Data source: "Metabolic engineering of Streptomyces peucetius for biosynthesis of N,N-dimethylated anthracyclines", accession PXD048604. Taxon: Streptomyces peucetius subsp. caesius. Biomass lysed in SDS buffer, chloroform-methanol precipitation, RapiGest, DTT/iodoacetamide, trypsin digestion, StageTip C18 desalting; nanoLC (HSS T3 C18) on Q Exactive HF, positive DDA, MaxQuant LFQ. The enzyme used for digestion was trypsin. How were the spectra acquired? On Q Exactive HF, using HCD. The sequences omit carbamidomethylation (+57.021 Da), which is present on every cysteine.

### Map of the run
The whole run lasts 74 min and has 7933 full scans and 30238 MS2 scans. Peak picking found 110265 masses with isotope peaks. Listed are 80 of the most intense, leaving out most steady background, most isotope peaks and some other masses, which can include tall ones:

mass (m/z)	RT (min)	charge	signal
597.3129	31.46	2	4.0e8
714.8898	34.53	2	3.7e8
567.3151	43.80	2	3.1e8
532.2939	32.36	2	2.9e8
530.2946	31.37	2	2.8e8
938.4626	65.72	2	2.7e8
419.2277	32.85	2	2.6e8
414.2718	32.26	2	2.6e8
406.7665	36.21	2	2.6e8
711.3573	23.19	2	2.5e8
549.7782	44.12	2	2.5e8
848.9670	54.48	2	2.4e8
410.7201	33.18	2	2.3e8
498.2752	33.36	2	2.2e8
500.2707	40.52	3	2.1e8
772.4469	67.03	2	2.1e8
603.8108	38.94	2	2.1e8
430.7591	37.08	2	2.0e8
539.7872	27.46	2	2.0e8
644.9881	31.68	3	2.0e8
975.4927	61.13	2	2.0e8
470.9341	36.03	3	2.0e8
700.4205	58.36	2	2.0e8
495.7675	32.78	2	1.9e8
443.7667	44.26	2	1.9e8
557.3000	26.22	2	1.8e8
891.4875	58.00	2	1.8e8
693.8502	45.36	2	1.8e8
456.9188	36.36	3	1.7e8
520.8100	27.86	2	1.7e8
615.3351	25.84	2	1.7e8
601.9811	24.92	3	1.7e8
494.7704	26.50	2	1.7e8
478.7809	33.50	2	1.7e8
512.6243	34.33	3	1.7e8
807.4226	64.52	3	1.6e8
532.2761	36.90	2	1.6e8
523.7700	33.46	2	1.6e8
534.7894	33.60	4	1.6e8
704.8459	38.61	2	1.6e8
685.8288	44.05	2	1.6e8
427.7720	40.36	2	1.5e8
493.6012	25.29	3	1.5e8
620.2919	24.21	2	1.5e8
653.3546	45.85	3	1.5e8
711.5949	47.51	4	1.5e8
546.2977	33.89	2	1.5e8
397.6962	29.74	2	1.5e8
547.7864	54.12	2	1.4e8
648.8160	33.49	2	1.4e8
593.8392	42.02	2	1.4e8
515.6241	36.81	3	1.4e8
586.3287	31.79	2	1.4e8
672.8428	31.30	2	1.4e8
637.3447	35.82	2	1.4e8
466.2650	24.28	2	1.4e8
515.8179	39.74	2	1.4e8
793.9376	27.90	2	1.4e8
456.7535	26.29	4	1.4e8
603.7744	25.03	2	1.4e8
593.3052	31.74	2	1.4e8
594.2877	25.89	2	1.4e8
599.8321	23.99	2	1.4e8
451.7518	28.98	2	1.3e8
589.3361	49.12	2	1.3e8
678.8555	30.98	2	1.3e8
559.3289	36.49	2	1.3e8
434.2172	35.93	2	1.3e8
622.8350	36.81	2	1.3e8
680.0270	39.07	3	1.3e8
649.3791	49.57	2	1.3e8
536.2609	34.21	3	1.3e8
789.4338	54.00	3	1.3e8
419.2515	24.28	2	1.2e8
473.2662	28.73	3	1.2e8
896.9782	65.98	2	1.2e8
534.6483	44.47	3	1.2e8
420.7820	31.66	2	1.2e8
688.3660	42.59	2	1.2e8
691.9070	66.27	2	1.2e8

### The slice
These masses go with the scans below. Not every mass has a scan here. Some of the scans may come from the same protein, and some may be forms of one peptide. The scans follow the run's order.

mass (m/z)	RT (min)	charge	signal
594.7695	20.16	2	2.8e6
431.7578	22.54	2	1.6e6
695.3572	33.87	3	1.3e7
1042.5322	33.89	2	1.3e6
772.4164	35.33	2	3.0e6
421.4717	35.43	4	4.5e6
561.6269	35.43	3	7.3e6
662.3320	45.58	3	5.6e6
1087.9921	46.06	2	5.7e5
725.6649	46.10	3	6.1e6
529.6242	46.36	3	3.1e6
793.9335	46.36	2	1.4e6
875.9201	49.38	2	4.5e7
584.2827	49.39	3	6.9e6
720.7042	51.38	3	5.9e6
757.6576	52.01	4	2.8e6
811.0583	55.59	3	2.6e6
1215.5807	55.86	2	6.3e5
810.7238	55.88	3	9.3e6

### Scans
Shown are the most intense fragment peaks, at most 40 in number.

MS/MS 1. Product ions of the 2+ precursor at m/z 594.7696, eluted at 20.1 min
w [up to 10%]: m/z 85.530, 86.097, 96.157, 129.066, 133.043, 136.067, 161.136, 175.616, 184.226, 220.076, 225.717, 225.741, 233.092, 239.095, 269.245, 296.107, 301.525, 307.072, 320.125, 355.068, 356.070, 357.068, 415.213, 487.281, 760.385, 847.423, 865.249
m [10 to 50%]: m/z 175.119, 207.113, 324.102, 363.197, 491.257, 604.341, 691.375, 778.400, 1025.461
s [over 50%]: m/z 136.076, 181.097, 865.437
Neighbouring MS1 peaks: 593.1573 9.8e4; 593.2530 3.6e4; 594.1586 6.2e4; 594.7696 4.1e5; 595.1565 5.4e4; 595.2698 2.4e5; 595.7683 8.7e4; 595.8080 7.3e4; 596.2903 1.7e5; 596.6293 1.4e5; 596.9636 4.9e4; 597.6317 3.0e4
Ions assigned: 175.12 y1; 363.20 y3; 491.26 y4; 604.34 y5; 691.38 y6; 778.40 y7; 865.44 y8; 1025.46 y9; 324.10 b2; 847.42 y8-H2O; 296.11 a2; 86.10 immonium L/I; 133.04 immonium C(cam); 136.08 immonium Y
Top hit: YCSSSLQTSR [99%]
From: Acetyl-CoA C-acetyltransferase (OGH68_14165, A0ABY6I6G3)

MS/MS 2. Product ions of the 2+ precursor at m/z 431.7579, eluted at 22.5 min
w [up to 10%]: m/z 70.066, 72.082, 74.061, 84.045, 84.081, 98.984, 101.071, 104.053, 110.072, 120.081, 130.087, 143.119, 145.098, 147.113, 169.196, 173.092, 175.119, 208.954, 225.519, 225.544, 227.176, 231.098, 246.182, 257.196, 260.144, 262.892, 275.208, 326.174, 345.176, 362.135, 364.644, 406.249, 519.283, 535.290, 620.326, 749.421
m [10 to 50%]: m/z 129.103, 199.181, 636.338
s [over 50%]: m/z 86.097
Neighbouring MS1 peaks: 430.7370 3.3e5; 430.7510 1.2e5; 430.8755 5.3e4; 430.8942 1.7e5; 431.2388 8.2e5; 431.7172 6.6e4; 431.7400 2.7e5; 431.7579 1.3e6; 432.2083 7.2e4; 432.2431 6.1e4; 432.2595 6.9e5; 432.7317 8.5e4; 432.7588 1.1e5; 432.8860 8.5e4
Ions assigned: 147.11 y1; 275.21 y2; 406.25 y3; 535.29 y4; 636.34 y5; 749.42 y6; 227.18 b2; 129.10 y1-H2O; 130.09 y1-NH3; 257.20 y2-H2O; 199.18 a2; 231.10 int(TE); 260.14 int(MK); 74.06 immonium T; 84.05 immonium E-H2O; 84.08 immonium K-NH3; 86.10 immonium L/I; 104.05 immonium M
Top hit: LLTEMKK [99%]

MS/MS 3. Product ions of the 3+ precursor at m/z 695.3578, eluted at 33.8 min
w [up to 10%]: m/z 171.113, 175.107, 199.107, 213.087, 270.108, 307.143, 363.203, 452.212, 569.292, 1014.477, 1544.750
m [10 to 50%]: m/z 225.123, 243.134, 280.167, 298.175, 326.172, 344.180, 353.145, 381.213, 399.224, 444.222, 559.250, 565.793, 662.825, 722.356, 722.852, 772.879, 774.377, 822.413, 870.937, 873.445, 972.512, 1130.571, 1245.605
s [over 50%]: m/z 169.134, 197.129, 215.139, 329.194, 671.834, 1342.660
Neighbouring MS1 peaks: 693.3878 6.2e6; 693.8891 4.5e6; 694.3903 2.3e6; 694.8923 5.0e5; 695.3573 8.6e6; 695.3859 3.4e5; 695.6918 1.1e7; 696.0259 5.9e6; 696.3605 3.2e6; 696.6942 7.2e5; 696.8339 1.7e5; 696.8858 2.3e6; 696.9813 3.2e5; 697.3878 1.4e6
Ions assigned: 329.19 y3; 444.22 y4; 559.25 y5; 774.38 y7; 873.45 y8; 972.51 y9; 1130.57 y11; 565.79 y11++; 1245.61 y12; 1342.66 y13; 671.83 y13++; 722.36 y14++; 1544.75 y15; 772.88 y15++; 822.41 y16++; 870.94 y17++; 243.13 b2; 344.18 b3; 662.83 y13-H2O++; 225.12 b2-H2O; 326.17 b3-H2O; 215.14 a2; 169.13 int(PV-CO); 171.11 int(TP-CO); 197.13 int(PV); 199.11 int(TP); 213.09 int(PD); 270.11 int(PDG); 280.17 int(TPV-H2O); 298.18 int(TPV); 399.22 int(TPVT); 569.29 int(PDGTVV); 722.85 y14++ isotope
Top hit: EITPVTTPDGTVVSKDDGPR [99%]
From: Acetyl-CoA C-acetyltransferase (OGH68_14165, A0ABY6I6G3)

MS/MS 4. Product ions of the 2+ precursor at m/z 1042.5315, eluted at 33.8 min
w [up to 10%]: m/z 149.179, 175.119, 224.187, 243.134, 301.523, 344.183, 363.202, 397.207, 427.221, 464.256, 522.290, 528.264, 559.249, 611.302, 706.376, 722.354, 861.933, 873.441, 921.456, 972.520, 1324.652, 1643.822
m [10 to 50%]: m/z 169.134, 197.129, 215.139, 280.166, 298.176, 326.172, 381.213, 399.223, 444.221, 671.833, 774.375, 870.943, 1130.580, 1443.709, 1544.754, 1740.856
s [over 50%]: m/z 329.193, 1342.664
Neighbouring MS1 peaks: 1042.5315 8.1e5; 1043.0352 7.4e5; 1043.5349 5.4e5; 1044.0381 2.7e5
Same neutral mass as scan 3, at another charge and at about the same time. Shared peaks include scan 3's y8, y9, y11, y13, y13++, y14++, y15 and y17++.
Ions assigned: 175.12 y1; 329.19 y3; 444.22 y4; 559.25 y5; 774.38 y7; 873.44 y8; 972.52 y9; 1130.58 y11; 1342.66 y13; 671.83 y13++; 1443.71 y14; 722.35 y14++; 1544.75 y15; 1643.82 y16; 870.94 y17++; 921.46 y18++; 243.13 b2; 344.18 b3; 1324.65 y13-H2O; 861.93 y17-H2O++; 326.17 b3-H2O; 522.29 b5-H2O; 215.14 a2; 169.13 int(PV-CO); 197.13 int(PV); 280.17 int(TPV-H2O); 298.18 int(TPV); 399.22 int(TPVT); 611.30 int(PVTTPD)
Top hit: EITPVTTPDGTVVSKDDGPR [99%]
From: Acetyl-CoA C-acetyltransferase (OGH68_14165, A0ABY6I6G3)

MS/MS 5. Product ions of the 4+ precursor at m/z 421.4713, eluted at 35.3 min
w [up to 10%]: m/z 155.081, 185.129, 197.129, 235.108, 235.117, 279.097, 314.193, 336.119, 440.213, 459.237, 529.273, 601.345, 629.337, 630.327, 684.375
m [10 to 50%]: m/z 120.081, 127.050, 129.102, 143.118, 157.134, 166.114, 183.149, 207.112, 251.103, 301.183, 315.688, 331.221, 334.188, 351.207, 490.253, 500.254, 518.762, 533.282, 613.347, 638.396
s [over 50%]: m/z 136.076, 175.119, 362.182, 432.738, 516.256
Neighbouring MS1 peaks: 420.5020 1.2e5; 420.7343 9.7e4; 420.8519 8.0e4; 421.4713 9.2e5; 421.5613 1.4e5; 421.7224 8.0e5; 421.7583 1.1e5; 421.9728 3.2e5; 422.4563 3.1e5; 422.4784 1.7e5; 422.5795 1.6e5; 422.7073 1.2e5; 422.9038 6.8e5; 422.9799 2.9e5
Ions assigned: 175.12 y1; 331.22 y2; 166.11 y2++; 315.69 y5++; 351.21 y6++; 432.74 y7++; 490.25 y8++; 518.76 y9++; 314.19 y2-NH3; 500.25 y4-NH3; 613.35 y5-NH3; 684.38 y6-NH3; 362.18 b3-H2O; 459.24 b4-H2O; 516.26 b5-H2O; 629.34 b6-H2O; 155.08 int(PG); 157.13 int(AL-CO); 185.13 int(AL); 207.11 int(YA-CO); 235.11 int(YA); 235.12 int(HP); 251.10 int(DY-CO); 279.10 int(DY); 336.12 int(GDY); 440.21 int(PGIGD); 136.08 immonium Y
Top hit: ELHPGIGDYALADRR [99%]

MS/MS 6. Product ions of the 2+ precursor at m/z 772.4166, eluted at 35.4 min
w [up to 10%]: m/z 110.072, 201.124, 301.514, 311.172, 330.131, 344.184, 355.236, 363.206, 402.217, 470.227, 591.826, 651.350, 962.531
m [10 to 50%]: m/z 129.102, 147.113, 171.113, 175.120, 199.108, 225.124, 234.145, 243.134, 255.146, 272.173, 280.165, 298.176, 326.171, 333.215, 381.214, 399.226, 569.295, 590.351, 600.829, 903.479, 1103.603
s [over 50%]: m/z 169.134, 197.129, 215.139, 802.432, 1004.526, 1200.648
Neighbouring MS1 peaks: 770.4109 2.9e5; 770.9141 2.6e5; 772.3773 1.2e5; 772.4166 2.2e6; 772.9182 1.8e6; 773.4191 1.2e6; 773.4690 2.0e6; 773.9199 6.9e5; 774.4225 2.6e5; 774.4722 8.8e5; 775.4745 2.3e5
Against scan 4, the neutral mass is about 540.23 Da lighter. Recurring here: scan 4's b2 and b3. Moved by the same mass: scan 4's y7 to 234.15 (y2 here), y8 to 333.22 (y3 here), y11 to 590.35 (y6 here), y13 to 802.43 (y8 here), y14 to 903.48 (y9 here).
Ions assigned: 147.11 y1; 234.15 y2; 333.22 y3; 590.35 y6; 802.43 y8; 903.48 y9; 1004.53 y10; 1103.60 y11; 1200.65 y12; 600.83 y12++; 651.35 y13++; 243.13 b2; 344.18 b3; 129.10 y1-H2O; 591.83 y12-H2O++; 225.12 b2-H2O; 326.17 b3-H2O; 215.14 a2; 169.13 int(PV-CO); 171.11 int(TP-CO); 197.13 int(PV); 199.11 int(TP); 201.12 int(VT); 280.17 int(TPV-H2O); 298.18 int(TPV); 399.23 int(TPVT); 470.23 int(PDGTV); 569.30 int(PDGTVV)
Top hit: EITPVTTPDGTVVSK [99%]
From: Acetyl-CoA C-acetyltransferase (OGH68_14165, A0ABY6I6G3)

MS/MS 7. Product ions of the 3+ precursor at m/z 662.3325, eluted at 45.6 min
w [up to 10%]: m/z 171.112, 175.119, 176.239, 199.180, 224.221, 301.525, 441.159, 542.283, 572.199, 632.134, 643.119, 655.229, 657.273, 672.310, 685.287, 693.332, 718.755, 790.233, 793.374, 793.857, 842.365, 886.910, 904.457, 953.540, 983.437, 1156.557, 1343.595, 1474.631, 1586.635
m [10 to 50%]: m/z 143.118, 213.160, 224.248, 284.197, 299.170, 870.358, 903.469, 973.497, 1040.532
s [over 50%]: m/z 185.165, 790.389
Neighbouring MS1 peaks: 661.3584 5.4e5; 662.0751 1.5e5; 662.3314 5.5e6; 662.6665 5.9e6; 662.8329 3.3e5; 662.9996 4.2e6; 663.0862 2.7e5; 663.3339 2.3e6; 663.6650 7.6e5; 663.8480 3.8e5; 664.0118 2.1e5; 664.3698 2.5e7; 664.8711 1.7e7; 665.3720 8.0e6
Ions assigned: 175.12 y1; 693.33 y6; 790.39 y7; 903.47 y8; 1040.53 y9; 1343.60 y12; 672.31 y12++; 1474.63 y13; 886.91 y16++; 213.16 b2; 284.20 b3; 185.17 a2; 143.12 int(VA-CO); 171.11 int(VA); 299.17 int(AVQ)
Top hit: IVAVQMGMDHLPGCTVTR [99%]
From: Acetyl-CoA C-acetyltransferase (OGH68_14165, A0ABY6I6G3)

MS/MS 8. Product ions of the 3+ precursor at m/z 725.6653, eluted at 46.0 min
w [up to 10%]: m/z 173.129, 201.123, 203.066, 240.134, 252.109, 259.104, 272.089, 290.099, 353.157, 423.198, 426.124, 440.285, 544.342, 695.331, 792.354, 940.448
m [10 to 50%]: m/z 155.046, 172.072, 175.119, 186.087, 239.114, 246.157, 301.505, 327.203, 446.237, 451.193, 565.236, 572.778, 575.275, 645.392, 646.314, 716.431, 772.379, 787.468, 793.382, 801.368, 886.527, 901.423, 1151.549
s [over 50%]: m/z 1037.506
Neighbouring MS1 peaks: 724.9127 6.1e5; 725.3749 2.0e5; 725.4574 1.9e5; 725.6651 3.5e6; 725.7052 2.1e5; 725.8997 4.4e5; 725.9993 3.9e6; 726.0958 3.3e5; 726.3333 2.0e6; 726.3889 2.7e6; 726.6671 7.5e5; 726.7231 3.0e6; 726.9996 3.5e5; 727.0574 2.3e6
Ions assigned: 175.12 y1; 246.16 y2; 446.24 y4; 575.28 y5; 646.31 y6; 793.38 y7; 940.45 y8; 1037.51 y9; 1151.55 y10; 695.33 y12++; 801.37 y14++; 901.42 y16++; 172.07 b2; 259.10 b3; 155.05 b2-NH3; 792.35 b15-NH3++; 173.13 int(SL-CO); 201.12 int(SL); 203.07 int(SD); 239.11 int(TH); 252.11 int(HN); 272.09 int(SDS-H2O); 290.10 int(SDS); 353.16 int(THN); 451.19 int(PDTH); 565.24 int(PDTHN)
Top hit: GNSDSLPDTHNPFFAEAEAR [99%]
From: Acetyl-CoA C-acetyltransferase (OGH68_14165, A0ABY6I6G3)
Apparently also in the isolation window: KGETEQVEKDFVAATGVQLK/3 at m/z 726.39, with 544.34 y5; 645.39 y6; 716.43 y7; 772.38 b7; 787.47 y8

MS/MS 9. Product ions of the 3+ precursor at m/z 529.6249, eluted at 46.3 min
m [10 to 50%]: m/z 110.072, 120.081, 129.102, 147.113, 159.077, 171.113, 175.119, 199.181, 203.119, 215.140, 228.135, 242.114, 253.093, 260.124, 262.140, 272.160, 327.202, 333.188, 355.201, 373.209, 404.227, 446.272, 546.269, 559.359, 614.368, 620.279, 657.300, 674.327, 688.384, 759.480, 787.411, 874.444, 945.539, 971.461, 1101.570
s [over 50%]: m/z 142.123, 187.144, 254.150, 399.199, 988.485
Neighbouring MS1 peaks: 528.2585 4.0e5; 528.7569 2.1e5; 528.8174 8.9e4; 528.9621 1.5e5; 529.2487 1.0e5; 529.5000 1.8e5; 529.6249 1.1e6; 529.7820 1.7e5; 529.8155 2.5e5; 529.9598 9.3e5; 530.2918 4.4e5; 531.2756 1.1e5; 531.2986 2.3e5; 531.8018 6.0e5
Ions assigned: 147.11 y1; 262.14 y2; 399.20 y3; 546.27 y4; 674.33 y5; 787.41 y6; 874.44 y7; 988.49 y8; 1101.57 y9; 215.14 b2; 272.16 b3; 373.21 b4; 129.10 y1-H2O; 657.30 y5-NH3; 971.46 y8-NH3; 254.15 b3-H2O; 355.20 b4-H2O; 187.14 a2; 159.08 int(TG); 228.14 int(IN); 242.11 int(TGT-H2O); 253.09 int(HD); 260.12 int(TGT); 110.07 immonium H; 120.08 immonium F
Top hit: ITGTLINSLQFHDK [99%]
From: Acetyl-CoA C-acetyltransferase (OGH68_14165, A0ABY6I6G3)

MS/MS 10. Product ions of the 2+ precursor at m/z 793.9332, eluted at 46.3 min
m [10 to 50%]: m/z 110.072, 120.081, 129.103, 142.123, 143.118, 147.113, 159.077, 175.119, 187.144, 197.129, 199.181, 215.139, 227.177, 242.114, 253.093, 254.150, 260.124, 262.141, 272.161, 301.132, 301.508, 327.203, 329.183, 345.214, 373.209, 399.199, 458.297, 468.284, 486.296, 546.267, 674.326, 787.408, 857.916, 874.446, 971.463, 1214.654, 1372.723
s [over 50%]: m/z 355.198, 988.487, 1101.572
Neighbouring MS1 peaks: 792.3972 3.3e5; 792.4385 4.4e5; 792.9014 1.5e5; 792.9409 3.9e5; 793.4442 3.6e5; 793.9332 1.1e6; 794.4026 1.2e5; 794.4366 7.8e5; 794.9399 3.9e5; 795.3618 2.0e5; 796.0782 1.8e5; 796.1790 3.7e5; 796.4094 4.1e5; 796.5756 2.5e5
Same neutral mass as scan 9, at another charge and at about the same time. The peaks in common include scan 9's y2, y3, y4, y5, y6, y7, y8 and y9.
Ions assigned: 147.11 y1; 262.14 y2; 399.20 y3; 546.27 y4; 674.33 y5; 787.41 y6; 874.45 y7; 988.49 y8; 1101.57 y9; 1214.65 y10; 1372.72 y12; 215.14 b2; 272.16 b3; 373.21 b4; 486.30 b5; 129.10 y1-H2O; 971.46 y8-NH3; 197.13 b2-H2O; 254.15 b3-H2O; 355.20 b4-H2O; 468.28 b5-H2O; 187.14 a2; 345.21 a4; 458.30 a5; 159.08 int(TG); 199.18 int(LI-CO); 227.18 int(LI); 242.11 int(TGT-H2O); 253.09 int(HD); 260.12 int(TGT); 329.18 int(SLQ); 110.07 immonium H; 120.08 immonium F
Top hit: ITGTLINSLQFHDK [99%]
From: Acetyl-CoA C-acetyltransferase (OGH68_14165, A0ABY6I6G3)

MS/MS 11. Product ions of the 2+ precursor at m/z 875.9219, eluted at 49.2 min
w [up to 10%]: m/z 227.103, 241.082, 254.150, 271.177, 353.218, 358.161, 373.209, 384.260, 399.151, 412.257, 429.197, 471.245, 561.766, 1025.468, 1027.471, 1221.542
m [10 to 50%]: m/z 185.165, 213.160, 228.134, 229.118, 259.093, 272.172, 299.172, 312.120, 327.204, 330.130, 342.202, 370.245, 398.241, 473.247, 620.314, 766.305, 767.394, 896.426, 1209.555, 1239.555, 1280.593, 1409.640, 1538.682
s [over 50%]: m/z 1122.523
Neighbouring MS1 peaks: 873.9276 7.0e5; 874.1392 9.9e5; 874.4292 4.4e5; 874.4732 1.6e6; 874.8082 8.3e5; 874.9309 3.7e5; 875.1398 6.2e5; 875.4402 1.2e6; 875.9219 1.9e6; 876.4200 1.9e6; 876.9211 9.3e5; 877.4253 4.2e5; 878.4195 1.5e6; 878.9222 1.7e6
Ions assigned: 272.17 y2; 473.25 y4; 620.31 y5; 896.43 y7; 1025.47 y8; 1122.52 y9; 561.77 y9++; 1209.56 y10; 1280.59 y11; 1409.64 y12; 1538.68 y13; 213.16 b2; 342.20 b3; 471.25 b4; 185.17 a2; 227.10 int(PE); 229.12 int(VE); 241.08 int(EE-H2O); 259.09 int(EE); 312.12 int(EEA-H2O); 330.13 int(EEA); 358.16 int(VEE); 429.20 int(VEEA)
Top hit: IVEEASPEEFFSNPR [99%]

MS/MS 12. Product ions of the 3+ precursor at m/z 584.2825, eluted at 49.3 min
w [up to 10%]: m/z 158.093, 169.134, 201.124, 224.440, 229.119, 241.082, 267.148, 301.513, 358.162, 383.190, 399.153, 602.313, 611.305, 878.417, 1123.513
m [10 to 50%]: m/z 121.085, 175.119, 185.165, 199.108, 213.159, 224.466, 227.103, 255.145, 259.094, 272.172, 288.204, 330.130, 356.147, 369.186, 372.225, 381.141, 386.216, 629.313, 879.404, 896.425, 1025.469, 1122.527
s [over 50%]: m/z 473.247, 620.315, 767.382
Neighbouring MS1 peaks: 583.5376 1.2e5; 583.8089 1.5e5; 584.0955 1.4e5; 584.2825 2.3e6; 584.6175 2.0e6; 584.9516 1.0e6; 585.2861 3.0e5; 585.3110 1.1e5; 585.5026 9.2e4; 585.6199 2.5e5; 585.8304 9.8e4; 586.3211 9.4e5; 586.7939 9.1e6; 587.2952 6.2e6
Same neutral mass as scan 11, in a different charge state and at about the same time. The peaks in common include scan 11's b2, y2, y4, y5, y7, y8 and y9.
Ions assigned: 175.12 y1; 272.17 y2; 386.22 y3; 473.25 y4; 620.32 y5; 767.38 y6; 896.43 y7; 1025.47 y8; 1122.53 y9; 213.16 b2; 629.31 b6; 158.09 y1-NH3; 255.15 y2-NH3; 369.19 y3-NH3; 602.31 y5-H2O; 878.42 y7-H2O; 879.40 y7-NH3; 611.31 b6-H2O; 185.17 a2; 199.11 int(PE-CO); 201.12 int(VE-CO); 227.10 int(PE); 229.12 int(VE); 241.08 int(EE-H2O); 259.09 int(EE); 330.13 int(EEA); 356.15 int(PEE); 358.16 int(VEE)
Top hit: IVEEASPEEFFSNPR [99%]

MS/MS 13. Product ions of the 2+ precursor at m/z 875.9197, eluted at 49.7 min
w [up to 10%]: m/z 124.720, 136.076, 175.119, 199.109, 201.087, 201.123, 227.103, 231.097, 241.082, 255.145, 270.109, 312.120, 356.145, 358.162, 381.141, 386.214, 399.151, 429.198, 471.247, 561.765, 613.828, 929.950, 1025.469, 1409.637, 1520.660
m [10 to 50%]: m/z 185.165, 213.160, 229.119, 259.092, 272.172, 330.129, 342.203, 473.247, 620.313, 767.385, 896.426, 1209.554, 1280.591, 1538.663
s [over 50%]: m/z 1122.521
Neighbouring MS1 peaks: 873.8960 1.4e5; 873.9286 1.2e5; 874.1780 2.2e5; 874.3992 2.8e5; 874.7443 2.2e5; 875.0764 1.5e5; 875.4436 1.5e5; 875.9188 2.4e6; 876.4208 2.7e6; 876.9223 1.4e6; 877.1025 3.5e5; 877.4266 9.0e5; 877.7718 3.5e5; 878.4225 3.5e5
The same neutral mass as scan 12, in a different charge state and at about the same time. Recurring here: that scan's y2, y3, y4, y5, y6, y7, y8 and y9.
Ions assigned: 175.12 y1; 272.17 y2; 386.21 y3; 473.25 y4; 620.31 y5; 767.39 y6; 896.43 y7; 1025.47 y8; 1122.52 y9; 561.77 y9++; 1209.55 y10; 1280.59 y11; 1409.64 y12; 1538.66 y13; 213.16 b2; 342.20 b3; 471.25 b4; 255.15 y2-NH3; 1520.66 y13-H2O; 185.17 a2; 199.11 int(PE-CO); 201.09 int(EA); 201.12 int(VE-CO); 227.10 int(PE); 229.12 int(VE); 231.10 int(EE-CO); 241.08 int(EE-H2O); 259.09 int(EE); 312.12 int(EEA-H2O); 330.13 int(EEA); 356.15 int(PEE); 358.16 int(VEE); 429.20 int(VEEA)
Top hit: IVEEASPEEFFSNPR [99%]

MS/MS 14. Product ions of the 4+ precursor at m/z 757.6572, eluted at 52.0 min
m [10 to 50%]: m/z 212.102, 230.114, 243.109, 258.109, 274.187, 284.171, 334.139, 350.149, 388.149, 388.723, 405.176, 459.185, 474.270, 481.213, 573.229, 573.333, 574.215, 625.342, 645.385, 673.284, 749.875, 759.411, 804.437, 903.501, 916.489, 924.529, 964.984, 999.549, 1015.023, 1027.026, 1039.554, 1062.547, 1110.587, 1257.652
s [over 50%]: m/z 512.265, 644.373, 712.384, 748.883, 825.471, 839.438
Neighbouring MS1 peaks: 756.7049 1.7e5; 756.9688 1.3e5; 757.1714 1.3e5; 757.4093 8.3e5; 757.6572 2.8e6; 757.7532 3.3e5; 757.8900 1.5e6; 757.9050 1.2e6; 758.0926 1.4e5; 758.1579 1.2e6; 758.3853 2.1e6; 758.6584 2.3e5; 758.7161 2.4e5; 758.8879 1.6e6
Ions assigned: 474.27 y4; 573.33 y5; 644.37 y6; 999.55 y9; 1027.03 y18++; 1062.55 y19++; 481.21 b5; 804.44 b8; 903.50 b9; 964.98 b18++
Top hit: AQGHSPLLVACDLQRPNAVNQLAVVAER via the M+1 peak [90%]

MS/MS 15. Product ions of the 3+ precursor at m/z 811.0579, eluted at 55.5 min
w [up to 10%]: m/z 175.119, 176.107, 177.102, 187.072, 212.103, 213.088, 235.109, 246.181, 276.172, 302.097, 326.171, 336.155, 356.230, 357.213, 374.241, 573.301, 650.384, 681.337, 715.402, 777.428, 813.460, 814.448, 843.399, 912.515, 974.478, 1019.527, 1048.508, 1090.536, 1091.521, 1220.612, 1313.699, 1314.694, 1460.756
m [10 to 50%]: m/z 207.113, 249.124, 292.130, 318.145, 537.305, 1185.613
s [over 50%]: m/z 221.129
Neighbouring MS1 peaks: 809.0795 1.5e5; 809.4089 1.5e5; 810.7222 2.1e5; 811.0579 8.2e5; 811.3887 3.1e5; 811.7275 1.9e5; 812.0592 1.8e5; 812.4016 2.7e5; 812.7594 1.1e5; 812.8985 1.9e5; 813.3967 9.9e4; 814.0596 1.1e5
Ions assigned: 246.18 y2; 374.24 y3; 537.31 y4; 650.38 y5; 813.46 y6; 912.52 y7; 1185.61 y10; 1313.70 y11; 1460.76 y12; 974.48 y17++; 1091.52 y19++; 249.12 b2; 336.16 b3; 356.23 y3-H2O; 357.21 y3-NH3; 318.15 b3-H2O; 221.13 a2; 187.07 int(GE); 207.11 int(FS-CO); 235.11 int(FS); 276.17 int(FK); 292.13 int(YQ); 302.10 int(GEN[+0.9840]); 1314.69 y11 isotope
Top hit: TFSFGEN[+0.9840]GEFKGTDVYLYQVK via the M+1 peak [90%]

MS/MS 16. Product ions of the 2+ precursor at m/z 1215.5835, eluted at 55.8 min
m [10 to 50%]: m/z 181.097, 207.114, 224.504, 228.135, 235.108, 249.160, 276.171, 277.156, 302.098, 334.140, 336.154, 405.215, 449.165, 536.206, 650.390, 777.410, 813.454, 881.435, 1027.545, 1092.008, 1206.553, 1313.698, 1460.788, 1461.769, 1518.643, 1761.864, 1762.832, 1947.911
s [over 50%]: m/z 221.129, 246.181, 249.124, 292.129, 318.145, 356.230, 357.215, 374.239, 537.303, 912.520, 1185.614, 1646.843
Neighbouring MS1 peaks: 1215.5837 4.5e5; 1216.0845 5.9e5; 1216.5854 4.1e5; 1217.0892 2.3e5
Ions assigned: 246.18 y2; 374.24 y3; 537.30 y4; 650.39 y5; 813.45 y6; 912.52 y7; 1027.55 y8; 1185.61 y10; 1313.70 y11; 1460.79 y12; 1646.84 y14; 1761.86 y15; 881.44 y15++; 1947.91 y17; 249.12 b2; 336.15 b3; 1518.64 b14; 356.23 y3-H2O; 357.22 y3-NH3; 318.15 b3-H2O; 221.13 a2; 207.11 int(FS-CO); 228.14 int(QV); 235.11 int(FS); 249.16 int(YL-CO); 276.17 int(FK); 277.16 int(YL); 292.13 int(YQ); 302.10 int(GEN[+0.9840]); 334.14 int(FGE); 405.22 int(EFK); 449.17 int(FGEN[+0.9840])
Top hit: TFSFGEN[+0.9840]GEFKGTDVYLYQVK [99%]

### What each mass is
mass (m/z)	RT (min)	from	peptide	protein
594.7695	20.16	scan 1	YCSSSLQTSR	Acetyl-CoA C-acetyltransferase (A0ABY6I6G3)
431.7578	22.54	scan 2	LLTEMKK	-
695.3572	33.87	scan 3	EITPVTTPDGTVVSKDDGPR	Acetyl-CoA C-acetyltransferase (A0ABY6I6G3)
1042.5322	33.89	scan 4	EITPVTTPDGTVVSKDDGPR	Acetyl-CoA C-acetyltransferase (A0ABY6I6G3)
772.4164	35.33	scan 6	EITPVTTPDGTVVSK	Acetyl-CoA C-acetyltransferase (A0ABY6I6G3)
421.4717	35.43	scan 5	ELHPGIGDYALADRR	-
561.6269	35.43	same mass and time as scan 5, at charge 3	ELHPGIGDYALADRR	-
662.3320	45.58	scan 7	IVAVQMGMDHLPGCTVTR	Acetyl-CoA C-acetyltransferase (A0ABY6I6G3)
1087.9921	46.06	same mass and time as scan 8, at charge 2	GNSDSLPDTHNPFFAEAEAR	Acetyl-CoA C-acetyltransferase (A0ABY6I6G3)
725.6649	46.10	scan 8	GNSDSLPDTHNPFFAEAEAR	Acetyl-CoA C-acetyltransferase (A0ABY6I6G3)
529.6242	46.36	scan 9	ITGTLINSLQFHDK	Acetyl-CoA C-acetyltransferase (A0ABY6I6G3)
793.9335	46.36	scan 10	ITGTLINSLQFHDK	Acetyl-CoA C-acetyltransferase (A0ABY6I6G3)
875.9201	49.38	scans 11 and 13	IVEEASPEEFFSNPR	-
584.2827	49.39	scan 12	IVEEASPEEFFSNPR	-
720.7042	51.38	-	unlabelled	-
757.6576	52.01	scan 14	AQGHSPLLVACDLQRPNAVNQLAVVAER via the M+1 peak	-
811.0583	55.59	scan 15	TFSFGEN[+0.9840]GEFKGTDVYLYQVK via the M+1 peak	-
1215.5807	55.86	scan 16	TFSFGEN[+0.9840]GEFKGTDVYLYQVK	-
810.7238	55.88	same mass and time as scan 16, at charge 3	TFSFGEN[+0.9840]GEFKGTDVYLYQVK	-

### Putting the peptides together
- Scans 1, 3, 4, 6, 7, 8, 9 and 10: 6 peptides of Acetyl-CoA C-acetyltransferase (OGH68_14165, A0ABY6I6G3). These scans cover residues 71-98, 126-145, 214-233 and 370-383 of its 406 residues.